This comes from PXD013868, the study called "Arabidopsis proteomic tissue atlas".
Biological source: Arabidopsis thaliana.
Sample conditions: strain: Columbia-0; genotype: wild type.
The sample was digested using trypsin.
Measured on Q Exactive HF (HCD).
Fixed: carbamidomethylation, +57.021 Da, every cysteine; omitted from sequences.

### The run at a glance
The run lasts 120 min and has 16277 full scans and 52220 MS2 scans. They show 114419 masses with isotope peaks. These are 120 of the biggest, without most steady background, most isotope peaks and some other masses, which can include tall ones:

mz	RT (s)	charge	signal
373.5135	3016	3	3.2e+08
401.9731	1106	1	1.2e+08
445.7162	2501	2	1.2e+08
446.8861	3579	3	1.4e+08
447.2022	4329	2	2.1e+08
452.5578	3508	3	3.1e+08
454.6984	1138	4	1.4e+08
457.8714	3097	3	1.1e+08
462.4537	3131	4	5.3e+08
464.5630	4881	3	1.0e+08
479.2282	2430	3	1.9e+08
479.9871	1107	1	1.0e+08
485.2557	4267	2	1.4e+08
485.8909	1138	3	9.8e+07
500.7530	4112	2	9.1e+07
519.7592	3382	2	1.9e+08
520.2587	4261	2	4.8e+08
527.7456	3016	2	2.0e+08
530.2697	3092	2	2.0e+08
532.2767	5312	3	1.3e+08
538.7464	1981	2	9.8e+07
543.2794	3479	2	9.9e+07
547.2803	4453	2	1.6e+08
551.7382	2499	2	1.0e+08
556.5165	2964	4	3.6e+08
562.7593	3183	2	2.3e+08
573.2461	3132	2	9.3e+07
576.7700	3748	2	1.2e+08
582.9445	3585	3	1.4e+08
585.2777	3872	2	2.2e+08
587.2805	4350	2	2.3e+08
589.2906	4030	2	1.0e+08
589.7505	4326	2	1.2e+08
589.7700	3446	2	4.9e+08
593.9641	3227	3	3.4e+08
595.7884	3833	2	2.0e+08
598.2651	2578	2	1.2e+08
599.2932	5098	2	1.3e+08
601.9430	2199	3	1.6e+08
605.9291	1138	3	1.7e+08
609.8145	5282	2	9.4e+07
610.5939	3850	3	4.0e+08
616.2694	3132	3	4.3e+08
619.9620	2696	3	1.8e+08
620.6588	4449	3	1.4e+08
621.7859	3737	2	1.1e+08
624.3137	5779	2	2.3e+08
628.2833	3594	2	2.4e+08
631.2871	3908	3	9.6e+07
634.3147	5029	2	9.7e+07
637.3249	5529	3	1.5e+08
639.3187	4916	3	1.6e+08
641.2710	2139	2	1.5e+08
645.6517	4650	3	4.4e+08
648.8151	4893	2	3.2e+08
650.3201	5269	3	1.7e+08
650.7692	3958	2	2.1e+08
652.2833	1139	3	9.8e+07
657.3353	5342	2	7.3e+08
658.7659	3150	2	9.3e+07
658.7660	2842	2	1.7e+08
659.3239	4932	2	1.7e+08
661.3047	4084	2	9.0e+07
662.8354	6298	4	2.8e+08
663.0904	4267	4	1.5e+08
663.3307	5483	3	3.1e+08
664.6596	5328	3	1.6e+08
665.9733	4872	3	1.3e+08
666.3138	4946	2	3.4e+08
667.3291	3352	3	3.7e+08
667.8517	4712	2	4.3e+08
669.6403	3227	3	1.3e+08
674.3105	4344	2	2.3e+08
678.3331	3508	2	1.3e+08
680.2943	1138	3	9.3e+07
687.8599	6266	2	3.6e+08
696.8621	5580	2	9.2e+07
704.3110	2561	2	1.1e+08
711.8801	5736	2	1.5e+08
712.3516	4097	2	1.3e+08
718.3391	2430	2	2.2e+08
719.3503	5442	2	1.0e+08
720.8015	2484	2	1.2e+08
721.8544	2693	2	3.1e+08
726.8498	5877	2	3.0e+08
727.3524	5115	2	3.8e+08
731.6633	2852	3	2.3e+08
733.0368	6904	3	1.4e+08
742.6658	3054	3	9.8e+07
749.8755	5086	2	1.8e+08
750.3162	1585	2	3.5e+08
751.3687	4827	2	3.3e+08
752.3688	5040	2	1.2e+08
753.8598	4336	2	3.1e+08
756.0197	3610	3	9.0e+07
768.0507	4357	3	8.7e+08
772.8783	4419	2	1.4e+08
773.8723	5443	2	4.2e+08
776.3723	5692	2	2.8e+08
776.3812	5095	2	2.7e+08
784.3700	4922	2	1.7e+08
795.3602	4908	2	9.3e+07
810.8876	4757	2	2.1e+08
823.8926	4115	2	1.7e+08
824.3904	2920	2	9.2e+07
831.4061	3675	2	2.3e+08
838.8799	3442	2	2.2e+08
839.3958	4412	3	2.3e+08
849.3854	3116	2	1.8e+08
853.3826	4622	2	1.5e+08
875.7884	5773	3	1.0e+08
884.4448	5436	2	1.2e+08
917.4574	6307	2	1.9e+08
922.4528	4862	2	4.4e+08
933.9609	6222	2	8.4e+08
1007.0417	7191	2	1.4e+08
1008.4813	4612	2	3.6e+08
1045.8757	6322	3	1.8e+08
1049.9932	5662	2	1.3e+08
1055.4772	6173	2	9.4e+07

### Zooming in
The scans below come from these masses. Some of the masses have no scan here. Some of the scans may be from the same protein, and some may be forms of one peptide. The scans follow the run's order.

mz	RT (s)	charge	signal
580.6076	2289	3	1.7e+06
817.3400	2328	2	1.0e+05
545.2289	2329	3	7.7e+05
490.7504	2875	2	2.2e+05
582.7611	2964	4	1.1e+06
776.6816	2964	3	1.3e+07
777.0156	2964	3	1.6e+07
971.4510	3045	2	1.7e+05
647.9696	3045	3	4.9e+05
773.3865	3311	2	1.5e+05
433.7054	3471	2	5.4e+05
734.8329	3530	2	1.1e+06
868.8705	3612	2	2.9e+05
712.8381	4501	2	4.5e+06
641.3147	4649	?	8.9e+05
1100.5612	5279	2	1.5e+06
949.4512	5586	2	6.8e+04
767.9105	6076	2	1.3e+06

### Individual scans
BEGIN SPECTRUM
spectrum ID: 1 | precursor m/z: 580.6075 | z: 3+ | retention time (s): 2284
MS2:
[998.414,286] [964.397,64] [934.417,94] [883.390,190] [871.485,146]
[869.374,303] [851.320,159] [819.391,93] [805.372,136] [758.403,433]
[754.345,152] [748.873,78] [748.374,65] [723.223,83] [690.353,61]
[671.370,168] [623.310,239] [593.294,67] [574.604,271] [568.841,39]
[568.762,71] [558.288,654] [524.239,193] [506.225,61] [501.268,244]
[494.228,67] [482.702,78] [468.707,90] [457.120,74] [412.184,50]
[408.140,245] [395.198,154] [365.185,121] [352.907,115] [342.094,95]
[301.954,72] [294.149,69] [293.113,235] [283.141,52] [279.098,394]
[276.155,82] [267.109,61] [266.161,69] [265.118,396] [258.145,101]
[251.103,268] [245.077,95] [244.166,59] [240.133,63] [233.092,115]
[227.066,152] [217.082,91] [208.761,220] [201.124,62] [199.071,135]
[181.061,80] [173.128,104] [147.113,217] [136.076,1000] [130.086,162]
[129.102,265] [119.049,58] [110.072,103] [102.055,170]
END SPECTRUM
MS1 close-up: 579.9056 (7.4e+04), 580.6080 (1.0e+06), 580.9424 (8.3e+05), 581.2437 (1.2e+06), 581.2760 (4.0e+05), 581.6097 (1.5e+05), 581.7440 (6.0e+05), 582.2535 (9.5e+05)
Proposed peptide: EDDDEHKISIGPQEK
Confidence: 99%
From: Transmembrane protein (AXX17_At2g32450, A0A178VR57)
Assigned peaks: 102.055 [a1], 110.072 [immonium H], 129.102 [y1-H2O], 130.086 [y1-NH3], 147.113 [y1], 217.082 [a2], 227.066 [b2-H2O], 245.077 [b2], 258.145 [y2-H2O], 276.155 [y2], 283.141 [internal-GPQ], 342.094 [b3-H2O], 412.184 [internal-GPQE], 457.120 [b4-H2O], 482.702 [b8-H2O++], 501.268 [y4], 558.288 [y5], 574.604 [p-H2O+++], 671.370 [y6], 723.223 [b6-H2O], 748.374 [y13++], 748.873 [y13++ M+1], 758.403 [y7], 851.320 [b7-H2O], 871.485 [y8], 964.397 [b8-H2O]
Another precursor seems to contribute: YDEMVETM[Oxidation]K (2+), giving 279.098 [b2], 294.149 [y2], 395.198 [y3], 408.140 [b3], 524.239 [y4], 623.310 [y5], 754.345 [y6], 883.390 [y7], 998.414 [y8]

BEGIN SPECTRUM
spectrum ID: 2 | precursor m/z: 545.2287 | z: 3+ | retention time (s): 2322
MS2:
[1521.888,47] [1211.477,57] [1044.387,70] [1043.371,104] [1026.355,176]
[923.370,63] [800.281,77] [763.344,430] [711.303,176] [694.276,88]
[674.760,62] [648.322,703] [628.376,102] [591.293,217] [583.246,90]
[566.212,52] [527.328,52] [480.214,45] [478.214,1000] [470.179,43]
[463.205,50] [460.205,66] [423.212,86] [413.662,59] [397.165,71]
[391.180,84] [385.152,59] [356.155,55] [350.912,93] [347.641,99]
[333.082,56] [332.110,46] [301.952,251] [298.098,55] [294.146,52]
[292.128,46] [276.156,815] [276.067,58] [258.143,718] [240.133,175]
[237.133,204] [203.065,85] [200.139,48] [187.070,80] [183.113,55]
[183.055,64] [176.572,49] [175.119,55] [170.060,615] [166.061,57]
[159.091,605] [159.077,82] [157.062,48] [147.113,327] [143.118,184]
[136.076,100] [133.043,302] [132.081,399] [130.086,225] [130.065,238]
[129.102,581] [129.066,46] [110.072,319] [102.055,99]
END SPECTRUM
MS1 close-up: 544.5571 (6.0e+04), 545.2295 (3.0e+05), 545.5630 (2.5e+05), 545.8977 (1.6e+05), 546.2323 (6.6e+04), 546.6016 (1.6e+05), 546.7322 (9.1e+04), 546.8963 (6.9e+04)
Proposed peptide: WVHCQCDGISDEK
Confidence: 99%
From: hypothetical protein (AT9943_LOCUS13397, A0A7G2EWN5)
Assigned peaks: 102.055 [immonium E], 110.072 [immonium H], 129.102 [y1-H2O], 130.086 [y1-NH3], 133.043 [immonium C(cam)], 147.113 [y1], 159.091 [immonium W], 203.065 [internal-SD], 237.133 [internal-VH], 258.143 [y2-H2O], 276.067 [internal-CD], 276.156 [y2], 292.128 [b4++], 298.098 [internal-HC], 332.110 [internal-SDE], 347.641 [b5-NH3++], 356.155 [b5++], 391.180 [y3], 397.165 [internal-VHC], 423.212 [b3], 460.205 [y4-H2O], 478.214 [y4], 583.246 [b4], 591.293 [y5], 648.322 [y6], 674.760 [y11++], 694.276 [b5-NH3], 711.303 [b5], 763.344 [y7], 923.370 [y8], 1026.355 [b8-NH3], 1043.371 [b8], 1211.477 [y10]

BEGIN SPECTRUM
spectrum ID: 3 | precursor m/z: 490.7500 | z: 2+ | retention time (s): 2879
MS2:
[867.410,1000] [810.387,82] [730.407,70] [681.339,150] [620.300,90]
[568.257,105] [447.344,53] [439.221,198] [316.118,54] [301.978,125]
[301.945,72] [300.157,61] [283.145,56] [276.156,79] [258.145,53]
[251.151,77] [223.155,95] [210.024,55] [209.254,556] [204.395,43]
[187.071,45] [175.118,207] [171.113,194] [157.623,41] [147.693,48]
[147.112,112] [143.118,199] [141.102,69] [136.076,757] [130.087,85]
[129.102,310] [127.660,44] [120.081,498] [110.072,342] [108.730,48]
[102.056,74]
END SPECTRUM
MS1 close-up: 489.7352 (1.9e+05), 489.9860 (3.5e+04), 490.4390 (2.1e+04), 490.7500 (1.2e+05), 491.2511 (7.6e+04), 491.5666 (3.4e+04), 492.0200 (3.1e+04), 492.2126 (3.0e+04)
Proposed peptide: IGELEYEK
Confidence: 99%
From: Ubiquitin-like-specific protease 1C (ULP1C, Q8RWN0)
Assigned peaks: 102.056 [immonium E], 129.102 [y1-H2O], 130.087 [y1-NH3], 136.076 [immonium Y], 143.118 [a2], 147.112 [y1], 171.113 [b2], 187.071 [internal-GE], 258.145 [y2-H2O], 276.156 [y2], 300.157 [b3], 439.221 [y3], 568.257 [y4], 681.339 [y5], 810.387 [y6], 867.410 [y7]

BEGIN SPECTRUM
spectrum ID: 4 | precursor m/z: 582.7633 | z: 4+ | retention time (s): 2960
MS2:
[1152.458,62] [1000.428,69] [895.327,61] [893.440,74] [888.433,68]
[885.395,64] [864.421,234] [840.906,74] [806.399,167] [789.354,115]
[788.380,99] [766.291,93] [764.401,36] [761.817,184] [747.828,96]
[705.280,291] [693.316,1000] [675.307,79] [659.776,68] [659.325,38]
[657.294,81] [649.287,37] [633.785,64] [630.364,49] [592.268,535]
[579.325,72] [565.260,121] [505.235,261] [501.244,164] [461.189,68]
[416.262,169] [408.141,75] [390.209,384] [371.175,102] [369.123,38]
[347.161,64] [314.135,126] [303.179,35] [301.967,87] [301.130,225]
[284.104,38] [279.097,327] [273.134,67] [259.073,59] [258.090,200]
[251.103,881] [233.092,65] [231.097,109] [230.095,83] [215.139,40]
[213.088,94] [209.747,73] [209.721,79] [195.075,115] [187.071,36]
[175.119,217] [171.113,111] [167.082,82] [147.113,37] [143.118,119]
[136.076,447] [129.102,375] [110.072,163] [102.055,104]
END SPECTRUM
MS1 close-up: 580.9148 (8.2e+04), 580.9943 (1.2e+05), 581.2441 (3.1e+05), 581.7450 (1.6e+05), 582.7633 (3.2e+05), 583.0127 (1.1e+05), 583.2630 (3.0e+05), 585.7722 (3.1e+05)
Proposed peptide: DYEDKDEKEPCILTSDSQR
Confidence: 99%
From: Aladin (AAAS, Q8GWR1)
Assigned peaks: 102.055 [immonium E], 136.076 [immonium Y], 175.119 [y1], 215.139 [internal-LT], 230.095 [internal-PC-CO], 251.103 [a2], 258.090 [internal-PC], 279.097 [b2], 303.179 [y2], 347.161 [y6++], 371.175 [internal-PCI], 390.209 [y3], 408.141 [b3], 505.235 [y4], 592.268 [y5], 675.307 [y6-H2O], 693.316 [y6], 705.280 [b11++], 761.817 [b12++], 766.291 [b6], 788.380 [y7-H2O], 806.399 [y7], 895.327 [b7], 1152.458 [b9]

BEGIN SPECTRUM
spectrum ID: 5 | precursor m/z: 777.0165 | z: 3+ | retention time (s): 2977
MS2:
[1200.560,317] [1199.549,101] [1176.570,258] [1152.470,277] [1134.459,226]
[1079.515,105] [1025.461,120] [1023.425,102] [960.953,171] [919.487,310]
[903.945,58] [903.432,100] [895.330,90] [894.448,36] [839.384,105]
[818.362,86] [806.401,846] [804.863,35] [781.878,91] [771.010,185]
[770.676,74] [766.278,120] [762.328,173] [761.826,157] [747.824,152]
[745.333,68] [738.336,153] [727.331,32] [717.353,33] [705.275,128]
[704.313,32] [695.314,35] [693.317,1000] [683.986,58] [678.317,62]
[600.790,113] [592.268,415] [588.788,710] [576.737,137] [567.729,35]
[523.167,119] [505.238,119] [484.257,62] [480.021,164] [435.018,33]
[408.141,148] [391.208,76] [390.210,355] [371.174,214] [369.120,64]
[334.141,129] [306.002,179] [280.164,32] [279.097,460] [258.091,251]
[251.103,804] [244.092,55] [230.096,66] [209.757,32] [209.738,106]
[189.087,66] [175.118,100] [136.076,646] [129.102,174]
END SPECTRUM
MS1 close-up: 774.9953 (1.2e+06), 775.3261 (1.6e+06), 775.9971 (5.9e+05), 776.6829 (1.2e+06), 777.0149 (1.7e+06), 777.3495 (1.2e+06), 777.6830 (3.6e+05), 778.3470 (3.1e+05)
Proposed peptide: DYEDKDEKEPCILTSDSQR via the M+1 peak
Confidence: 99%
From: Aladin (AAAS, Q8GWR1)
Assigned peaks: 136.076 [immonium Y], 175.118 [y1], 189.087 [internal-TS], 230.096 [internal-PC-CO], 251.103 [a2], 258.091 [internal-PC], 279.097 [b2], 371.174 [internal-PCI], 390.210 [y3], 408.141 [b3], 484.257 [internal-PCIL], 505.238 [y4], 523.167 [b4], 567.729 [b9-H2O++], 576.737 [b9++], 588.788 [y10++], 592.268 [y5], 683.986 [y17+++], 693.317 [y6], 705.275 [b11++], 717.353 [y12++], 738.336 [y18+++], 761.826 [b12++], 762.328 [b12++ M+1], 770.676 [p-H2O+++], 771.010 [p-NH3+++], 781.878 [y13++], 806.401 [y7], 818.362 [b13++], 839.384 [y14++], 895.330 [b7], 903.432 [y15++], 919.487 [y8], 960.953 [y16++], 1023.425 [b8], 1025.461 [y17++], 1079.515 [y9], 1134.459 [b9-H2O], 1152.470 [b9], 1176.570 [y10]

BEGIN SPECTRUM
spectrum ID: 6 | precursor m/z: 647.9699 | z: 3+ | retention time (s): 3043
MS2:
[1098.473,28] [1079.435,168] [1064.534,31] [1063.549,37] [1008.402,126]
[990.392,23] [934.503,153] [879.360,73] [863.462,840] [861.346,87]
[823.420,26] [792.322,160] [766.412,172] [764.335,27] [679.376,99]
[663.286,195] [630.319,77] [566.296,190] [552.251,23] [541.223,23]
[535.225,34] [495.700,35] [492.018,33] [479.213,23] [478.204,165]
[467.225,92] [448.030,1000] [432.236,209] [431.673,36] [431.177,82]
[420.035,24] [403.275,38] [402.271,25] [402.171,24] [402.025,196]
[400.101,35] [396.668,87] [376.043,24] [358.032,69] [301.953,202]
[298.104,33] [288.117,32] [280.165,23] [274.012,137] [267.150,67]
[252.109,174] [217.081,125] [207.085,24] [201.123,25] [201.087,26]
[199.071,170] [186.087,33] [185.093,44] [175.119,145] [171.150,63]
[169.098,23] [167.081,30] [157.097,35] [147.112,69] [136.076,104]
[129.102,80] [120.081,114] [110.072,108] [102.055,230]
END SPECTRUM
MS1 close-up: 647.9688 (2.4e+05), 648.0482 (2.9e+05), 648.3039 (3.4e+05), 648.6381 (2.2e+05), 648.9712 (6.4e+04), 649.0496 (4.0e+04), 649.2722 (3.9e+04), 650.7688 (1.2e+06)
Proposed peptide: HNPEGQESEAPSIVYER
Confidence: 99%
From: hypothetical protein (AT9943_LOCUS13397, A0A7G2EWN5)
Assigned peaks: 102.055 [immonium E], 110.072 [immonium H], 136.076 [immonium Y], 157.097 [internal-PS-CO], 167.081 [internal-PS-H2O], 169.098 [internal-AP], 175.119 [y1], 185.093 [internal-PS], 186.087 [internal-GQ], 199.071 [internal-ES-H2O], 201.087 [internal-EA], 201.123 [internal-SI], 217.081 [internal-ES], 252.109 [b2], 288.117 [internal-SEA], 396.668 [b7++], 431.177 [b8-H2O++], 431.673 [b8-NH3++], 432.236 [y7++], 467.225 [y3], 478.204 [b4], 495.700 [b9-H2O++], 535.225 [b5], 541.223 [internal-PEGQE], 566.296 [y4], 663.286 [b6], 679.376 [y5], 764.335 [a7], 766.412 [y6], 792.322 [b7], 861.346 [b8-H2O], 863.462 [y7], 879.360 [b8], 934.503 [y8], 990.392 [b9-H2O], 1008.402 [b9], 1063.549 [y9], 1079.435 [b10]

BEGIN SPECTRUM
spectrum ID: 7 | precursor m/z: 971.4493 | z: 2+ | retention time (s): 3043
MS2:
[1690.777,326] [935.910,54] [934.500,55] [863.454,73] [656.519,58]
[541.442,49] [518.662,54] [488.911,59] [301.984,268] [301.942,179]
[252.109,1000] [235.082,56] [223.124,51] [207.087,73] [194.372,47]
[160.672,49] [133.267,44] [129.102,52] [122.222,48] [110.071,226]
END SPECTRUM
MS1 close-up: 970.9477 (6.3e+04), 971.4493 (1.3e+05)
Same neutral mass as scan 6, in a different charge state and at about the same time. Shared peaks include that scan's b2, y7 and y8.
Proposed peptide: HNPEGQESEAPSIVYER
Confidence: 60%
Close rivals: something else, probability 40%
From: hypothetical protein (AT9943_LOCUS13397, A0A7G2EWN5), if the peptide is right
Assigned peaks: 110.071 [immonium H], 235.082 [b2-NH3], 252.109 [b2], 863.454 [y7], 934.500 [y8], 1690.777 [y15]

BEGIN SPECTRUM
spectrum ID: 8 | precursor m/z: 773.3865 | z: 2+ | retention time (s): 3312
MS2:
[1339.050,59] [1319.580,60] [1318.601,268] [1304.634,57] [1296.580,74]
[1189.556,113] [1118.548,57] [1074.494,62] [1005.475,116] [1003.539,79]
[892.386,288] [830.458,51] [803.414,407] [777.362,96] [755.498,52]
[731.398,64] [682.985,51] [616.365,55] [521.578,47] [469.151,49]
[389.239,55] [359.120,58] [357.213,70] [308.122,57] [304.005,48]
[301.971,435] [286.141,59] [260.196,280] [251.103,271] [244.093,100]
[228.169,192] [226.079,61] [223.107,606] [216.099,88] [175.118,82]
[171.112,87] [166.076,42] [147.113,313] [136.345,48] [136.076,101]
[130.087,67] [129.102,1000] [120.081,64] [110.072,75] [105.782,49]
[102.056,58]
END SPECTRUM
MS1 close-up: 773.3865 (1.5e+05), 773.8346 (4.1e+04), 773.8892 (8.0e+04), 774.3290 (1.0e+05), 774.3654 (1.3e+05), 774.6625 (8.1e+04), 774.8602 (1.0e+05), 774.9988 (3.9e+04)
Proposed peptide: VKEDDEVDNLEIK
Confidence: 99%
From: Zinc knuckle (CCHC-type) family protein (At5g20220, A0A1P8BB42)
Assigned peaks: 102.056 [immonium E], 129.102 [y1-H2O], 130.087 [y1-NH3], 147.113 [y1], 228.169 [b2], 260.196 [y2], 357.213 [b3], 389.239 [y3], 616.365 [y5], 731.398 [y6], 830.458 [y7], 1189.556 [y10], 1318.601 [y11]
Another precursor seems to contribute: SYGSM[Oxidation]LDGESDELK (2+), giving 251.103 [b2], 308.122 [b3], 777.362 [y7], 892.386 [y8], 1005.475 [y9]

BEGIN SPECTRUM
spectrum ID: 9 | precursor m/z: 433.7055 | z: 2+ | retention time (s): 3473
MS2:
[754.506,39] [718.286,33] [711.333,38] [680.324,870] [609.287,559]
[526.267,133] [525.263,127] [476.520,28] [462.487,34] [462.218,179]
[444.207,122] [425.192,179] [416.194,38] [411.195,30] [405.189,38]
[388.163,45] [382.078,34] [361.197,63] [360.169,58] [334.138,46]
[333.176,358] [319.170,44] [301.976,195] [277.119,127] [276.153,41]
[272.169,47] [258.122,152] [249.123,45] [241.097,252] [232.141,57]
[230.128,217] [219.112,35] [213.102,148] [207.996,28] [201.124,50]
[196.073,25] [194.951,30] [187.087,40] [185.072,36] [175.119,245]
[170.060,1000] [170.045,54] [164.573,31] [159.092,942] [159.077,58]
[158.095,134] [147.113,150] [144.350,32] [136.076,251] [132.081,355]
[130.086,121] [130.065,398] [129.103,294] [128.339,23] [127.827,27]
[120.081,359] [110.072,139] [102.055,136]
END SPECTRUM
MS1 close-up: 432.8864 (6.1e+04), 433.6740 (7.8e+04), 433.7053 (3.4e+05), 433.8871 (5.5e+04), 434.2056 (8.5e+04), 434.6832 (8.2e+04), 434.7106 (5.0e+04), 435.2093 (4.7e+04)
Proposed peptide: WAFEGEK
Confidence: 99%
From: Vacuolar protein-sorting-associated protein 11 homolog (VPS11, Q9SJ40) (or a close relative)
Assigned peaks: 102.055 [immonium E], 120.081 [immonium F], 129.103 [y1-H2O], 130.086 [y1-NH3], 147.113 [y1], 159.092 [immonium W], 219.112 [internal-AF], 230.128 [a2], 249.123 [internal-FE-CO], 258.122 [b2], 276.153 [y2], 277.119 [internal-FE], 333.176 [y3], 334.138 [internal-FEG], 405.189 [b3], 425.192 [p-NH3++], 444.207 [y4-H2O], 462.218 [y4], 609.287 [y5], 680.324 [y6]

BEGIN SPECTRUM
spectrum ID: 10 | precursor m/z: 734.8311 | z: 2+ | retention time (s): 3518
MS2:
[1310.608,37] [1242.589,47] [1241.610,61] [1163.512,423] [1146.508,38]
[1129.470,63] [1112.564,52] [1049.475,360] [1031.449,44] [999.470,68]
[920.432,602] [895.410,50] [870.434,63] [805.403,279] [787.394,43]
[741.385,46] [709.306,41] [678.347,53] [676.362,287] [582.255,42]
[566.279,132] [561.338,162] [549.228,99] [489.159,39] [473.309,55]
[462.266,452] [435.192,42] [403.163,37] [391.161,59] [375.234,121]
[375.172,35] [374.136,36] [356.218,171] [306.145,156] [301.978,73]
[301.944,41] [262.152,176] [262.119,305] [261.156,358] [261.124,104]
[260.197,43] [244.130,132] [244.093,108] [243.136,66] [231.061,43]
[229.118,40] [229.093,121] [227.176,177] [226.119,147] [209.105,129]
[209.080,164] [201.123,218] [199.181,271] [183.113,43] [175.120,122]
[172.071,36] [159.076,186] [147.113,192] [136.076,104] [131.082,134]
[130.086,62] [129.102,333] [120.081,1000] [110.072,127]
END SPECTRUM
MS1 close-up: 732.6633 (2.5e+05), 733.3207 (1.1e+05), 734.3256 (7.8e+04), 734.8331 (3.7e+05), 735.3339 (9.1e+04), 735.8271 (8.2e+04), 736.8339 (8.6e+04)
Proposed peptide: SAFNEDEDVSLSR
Confidence: 99%
From: hypothetical protein (AT9943_LOCUS13397, A0A7G2EWN5)
Assigned peaks: 120.081 [immonium F], 131.082 [a2], 159.076 [b2], 175.120 [y1], 183.113 [internal-SL-H2O], 201.123 [internal-SL], 244.093 [internal-NE], 262.119 [internal-FN], 262.152 [y2], 306.145 [b3], 375.234 [y3], 391.161 [internal-FNE], 403.163 [b4-NH3], 462.266 [y4], 549.228 [b5], 561.338 [y5], 582.255 [y10++], 676.362 [y6], 787.394 [y7-H2O], 805.403 [y7], 920.432 [y8], 1031.449 [y9-H2O], 1049.475 [y9], 1146.508 [y10-NH3], 1163.512 [y10], 1310.608 [y11]

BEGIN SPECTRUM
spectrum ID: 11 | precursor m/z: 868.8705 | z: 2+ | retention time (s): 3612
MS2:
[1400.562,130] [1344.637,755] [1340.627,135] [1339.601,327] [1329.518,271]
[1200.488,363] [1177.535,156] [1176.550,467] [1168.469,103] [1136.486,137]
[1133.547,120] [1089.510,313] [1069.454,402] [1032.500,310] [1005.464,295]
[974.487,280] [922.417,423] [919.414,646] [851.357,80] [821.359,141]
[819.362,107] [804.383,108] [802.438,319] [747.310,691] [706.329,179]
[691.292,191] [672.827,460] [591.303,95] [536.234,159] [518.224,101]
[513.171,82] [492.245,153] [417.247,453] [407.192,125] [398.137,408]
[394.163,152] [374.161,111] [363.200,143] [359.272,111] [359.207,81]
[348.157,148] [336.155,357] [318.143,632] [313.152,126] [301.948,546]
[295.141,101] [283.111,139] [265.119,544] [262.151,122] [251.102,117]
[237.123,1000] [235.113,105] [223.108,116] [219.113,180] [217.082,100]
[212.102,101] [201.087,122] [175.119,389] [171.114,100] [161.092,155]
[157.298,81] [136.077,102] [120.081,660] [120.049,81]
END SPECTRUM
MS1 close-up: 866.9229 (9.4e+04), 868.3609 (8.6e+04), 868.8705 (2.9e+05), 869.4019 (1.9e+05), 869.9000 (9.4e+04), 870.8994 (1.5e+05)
Proposed peptide: SYM[Oxidation]YSDGDSQGILER
Confidence: 90%
From: Dymeclin (AT9943_LOCUS287, A0A7G2DPV3)
Assigned peaks: 136.077 [immonium Y], 175.119 [y1], 223.108 [a2], 251.102 [b2], 398.137 [b3], 417.247 [y3], 802.438 [y7], 974.487 [y9], 1089.510 [y10], 1176.550 [y11], 1339.601 [y12]
Another precursor seems to contribute: TSFAEMM[Oxidation]TDDVETSR (2+), giving 262.151 [y2], 336.155 [b3], 363.200 [y3], 407.192 [b4], 536.234 [b5], 821.359 [y7], 1200.488 [y10], 1400.562 [y12]

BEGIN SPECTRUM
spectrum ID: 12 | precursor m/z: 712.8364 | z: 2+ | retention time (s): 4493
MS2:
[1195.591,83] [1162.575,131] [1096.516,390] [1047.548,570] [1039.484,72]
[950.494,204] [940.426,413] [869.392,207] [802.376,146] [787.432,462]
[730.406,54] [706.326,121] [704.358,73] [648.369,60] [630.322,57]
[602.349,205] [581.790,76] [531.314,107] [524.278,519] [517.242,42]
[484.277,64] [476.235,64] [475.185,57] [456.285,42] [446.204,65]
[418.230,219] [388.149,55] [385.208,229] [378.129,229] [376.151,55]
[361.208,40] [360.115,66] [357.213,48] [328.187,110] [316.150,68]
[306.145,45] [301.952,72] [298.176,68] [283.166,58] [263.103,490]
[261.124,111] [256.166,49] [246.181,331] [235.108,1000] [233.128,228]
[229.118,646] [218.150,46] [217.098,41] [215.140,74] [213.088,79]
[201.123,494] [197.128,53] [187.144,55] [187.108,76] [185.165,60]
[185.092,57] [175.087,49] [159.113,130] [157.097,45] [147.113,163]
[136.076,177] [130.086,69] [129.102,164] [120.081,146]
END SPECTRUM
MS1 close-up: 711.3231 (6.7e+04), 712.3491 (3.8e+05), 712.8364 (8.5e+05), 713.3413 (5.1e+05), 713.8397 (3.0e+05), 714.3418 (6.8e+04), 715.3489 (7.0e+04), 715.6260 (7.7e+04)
Proposed peptide: DFDPYGQAIGDVK
Confidence: 99%
From: F1K23.12 (Q9SHQ0)
Assigned peaks: 120.081 [immonium F], 129.102 [y1-H2O], 130.086 [y1-NH3], 136.076 [immonium Y], 147.113 [y1], 185.092 [internal-DP-CO], 213.088 [internal-DP], 233.128 [internal-PY-CO], 235.108 [a2], 246.181 [y2], 261.124 [internal-PY], 263.103 [b2], 360.115 [b3-H2O], 361.208 [y3], 376.151 [internal-DPY], 378.129 [b3], 418.230 [y4], 446.204 [internal-PYGQ], 475.185 [b4], 517.242 [internal-PYGQA], 524.278 [y10++], 531.314 [y5], 581.790 [y11++], 602.349 [y6], 630.322 [internal-PYGQAI], 730.406 [y7], 787.432 [y8], 950.494 [y9], 1047.548 [y10], 1162.575 [y11]
Another precursor seems to contribute: DLVGVAYTEEEAK (2+), giving 218.150 [y2], 229.118 [b2], 328.187 [b3], 385.208 [b4], 476.235 [y4], 484.277 [b5], 706.326 [y6], 869.392 [y7], 940.426 [y8], 1096.516 [y10], 1195.591 [y11]

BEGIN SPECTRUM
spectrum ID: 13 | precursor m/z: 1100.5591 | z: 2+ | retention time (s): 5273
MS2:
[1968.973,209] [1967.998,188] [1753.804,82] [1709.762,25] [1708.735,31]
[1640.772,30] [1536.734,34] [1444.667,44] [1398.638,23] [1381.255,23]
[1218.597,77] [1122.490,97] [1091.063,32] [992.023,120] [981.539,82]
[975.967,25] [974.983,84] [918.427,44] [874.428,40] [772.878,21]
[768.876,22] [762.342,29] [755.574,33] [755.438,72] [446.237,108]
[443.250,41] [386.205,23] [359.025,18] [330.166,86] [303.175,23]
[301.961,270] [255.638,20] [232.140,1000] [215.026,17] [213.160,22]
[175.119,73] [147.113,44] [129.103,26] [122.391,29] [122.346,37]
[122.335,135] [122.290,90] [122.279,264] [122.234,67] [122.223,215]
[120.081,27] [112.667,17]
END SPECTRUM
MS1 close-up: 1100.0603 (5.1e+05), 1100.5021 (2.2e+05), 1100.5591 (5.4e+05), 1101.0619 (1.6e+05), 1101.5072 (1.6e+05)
Proposed peptide: SELIVGRPEAVYFYEVDGR via the M+1 peak
Confidence: 90%
From: Vacuolar protein-sorting-associated protein 11 homolog (VPS11, Q9SJ40)
Assigned peaks: 120.081 [immonium F], 175.119 [y1], 213.160 [internal-IV], 232.140 [y2], 330.166 [b3], 443.250 [b4], 446.237 [y4], 755.438 [b7], 975.967 [b17-NH3++], 981.539 [b9], 992.023 [y17++], 1091.063 [p-H2O++], 1218.597 [y10], 1444.667 [y12], 1640.772 [y14-NH3], 1967.998 [b17]

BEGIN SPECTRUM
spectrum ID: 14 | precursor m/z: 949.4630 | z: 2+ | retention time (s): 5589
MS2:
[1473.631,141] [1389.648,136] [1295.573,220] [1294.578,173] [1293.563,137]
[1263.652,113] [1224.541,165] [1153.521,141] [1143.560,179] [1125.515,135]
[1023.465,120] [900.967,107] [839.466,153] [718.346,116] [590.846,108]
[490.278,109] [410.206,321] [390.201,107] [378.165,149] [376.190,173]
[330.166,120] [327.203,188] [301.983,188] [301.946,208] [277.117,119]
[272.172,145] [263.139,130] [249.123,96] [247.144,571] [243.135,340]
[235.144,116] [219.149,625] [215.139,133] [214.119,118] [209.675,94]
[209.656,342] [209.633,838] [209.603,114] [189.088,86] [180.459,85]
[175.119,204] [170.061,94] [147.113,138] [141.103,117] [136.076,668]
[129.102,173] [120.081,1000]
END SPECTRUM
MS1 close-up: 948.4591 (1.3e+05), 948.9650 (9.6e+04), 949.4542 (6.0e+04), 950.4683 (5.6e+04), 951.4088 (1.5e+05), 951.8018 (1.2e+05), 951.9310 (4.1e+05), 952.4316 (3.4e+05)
Proposed peptide: unknown

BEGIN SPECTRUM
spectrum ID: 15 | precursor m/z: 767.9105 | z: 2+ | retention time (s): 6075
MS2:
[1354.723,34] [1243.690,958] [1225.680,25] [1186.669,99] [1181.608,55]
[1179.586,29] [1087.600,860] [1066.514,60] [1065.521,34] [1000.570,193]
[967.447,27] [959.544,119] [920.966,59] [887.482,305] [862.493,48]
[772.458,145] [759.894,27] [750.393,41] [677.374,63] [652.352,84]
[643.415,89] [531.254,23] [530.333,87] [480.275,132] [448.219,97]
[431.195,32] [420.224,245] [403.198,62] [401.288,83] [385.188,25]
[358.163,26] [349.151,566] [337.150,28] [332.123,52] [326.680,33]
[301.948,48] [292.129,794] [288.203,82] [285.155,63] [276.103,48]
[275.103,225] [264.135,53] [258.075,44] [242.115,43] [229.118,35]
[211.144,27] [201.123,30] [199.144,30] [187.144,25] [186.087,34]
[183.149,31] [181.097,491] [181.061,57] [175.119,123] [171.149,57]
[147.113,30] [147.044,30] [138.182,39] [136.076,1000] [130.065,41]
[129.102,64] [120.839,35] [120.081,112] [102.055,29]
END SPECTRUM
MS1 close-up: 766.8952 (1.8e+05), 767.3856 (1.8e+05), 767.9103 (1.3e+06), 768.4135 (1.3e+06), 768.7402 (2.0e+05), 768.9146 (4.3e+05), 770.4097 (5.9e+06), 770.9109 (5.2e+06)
Proposed peptide: YQGVSLDELEILR
Confidence: 99%
From: Lycopene beta/epsilon cyclase protein (LCYB, Q0WVA1)
Assigned peaks: 102.055 [immonium E], 136.076 [immonium Y], 175.119 [y1], 186.087 [internal-QG], 201.123 [internal-SL], 229.118 [internal-LD], 264.135 [a2], 275.103 [b2-NH3], 285.155 [internal-QGV], 288.203 [y2], 292.129 [b2], 332.123 [b3-NH3], 349.151 [b3], 358.163 [internal-LDE], 401.288 [y3], 420.224 [a4], 431.195 [b4-NH3], 448.219 [b4], 530.333 [y4], 643.415 [y5], 677.374 [y12-H2O++], 772.458 [y6], 887.482 [y7], 1000.570 [y8], 1087.600 [y9], 1186.669 [y10], 1225.680 [y11-H2O], 1243.690 [y11], 1354.723 [y12-NH3]

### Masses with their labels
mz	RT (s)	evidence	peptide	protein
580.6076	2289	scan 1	EDDDEHKISIGPQEK	Transmembrane protein (A0A178VR57)
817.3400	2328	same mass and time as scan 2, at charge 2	WVHCQCDGISDEK	hypothetical protein (A0A7G2EWN5)
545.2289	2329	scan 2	WVHCQCDGISDEK	hypothetical protein (A0A7G2EWN5)
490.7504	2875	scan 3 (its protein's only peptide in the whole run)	IGELEYEK	ULP1C (rests on one peptide)
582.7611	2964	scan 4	DYEDKDEKEPCILTSDSQR	AAAS
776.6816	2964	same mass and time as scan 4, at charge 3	DYEDKDEKEPCILTSDSQR	AAAS
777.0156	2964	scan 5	DYEDKDEKEPCILTSDSQR via the M+1 peak	AAAS
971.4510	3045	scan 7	HNPEGQESEAPSIVYER (uncertain)	hypothetical protein (A0A7G2EWN5), if the peptide is right
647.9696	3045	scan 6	HNPEGQESEAPSIVYER	hypothetical protein (A0A7G2EWN5)
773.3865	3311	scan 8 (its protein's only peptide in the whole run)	VKEDDEVDNLEIK	Zinc knuckle (CCHC-type) family protein (A0A1P8BB42) (rests on one peptide)
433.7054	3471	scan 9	WAFEGEK	VPS11 (or a close relative)
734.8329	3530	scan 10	SAFNEDEDVSLSR	hypothetical protein (A0A7G2EWN5)
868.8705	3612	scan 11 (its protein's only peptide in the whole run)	SYM[Oxidation]YSDGDSQGILER	Dymeclin (A0A7G2DPV3) (rests on one peptide)
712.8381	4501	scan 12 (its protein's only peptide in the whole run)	DFDPYGQAIGDVK	F1K23.12 (Q9SHQ0) (rests on one peptide)
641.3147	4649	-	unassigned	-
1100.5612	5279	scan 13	SELIVGRPEAVYFYEVDGR via the M+1 peak	VPS11
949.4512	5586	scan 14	unassigned	-
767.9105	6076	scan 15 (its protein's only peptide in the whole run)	YQGVSLDELEILR	LCYB (rests on one peptide)

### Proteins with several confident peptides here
- Scans 2, 6 and 10: 3 peptides of hypothetical protein (AT9943_LOCUS13397, A0A7G2EWN5). These scans cover residues 318-330, 557-573 and 594-606 of its 804 residues. Scan 7 may belong here too.
- Scans 9 and 13: 2 peptides of Vacuolar protein-sorting-associated protein 11 homolog (VPS11, Q9SJ40). These scans cover residues 233-251 and 255-261 of its 932 residues. 1 of the peptides could also come from a close relative.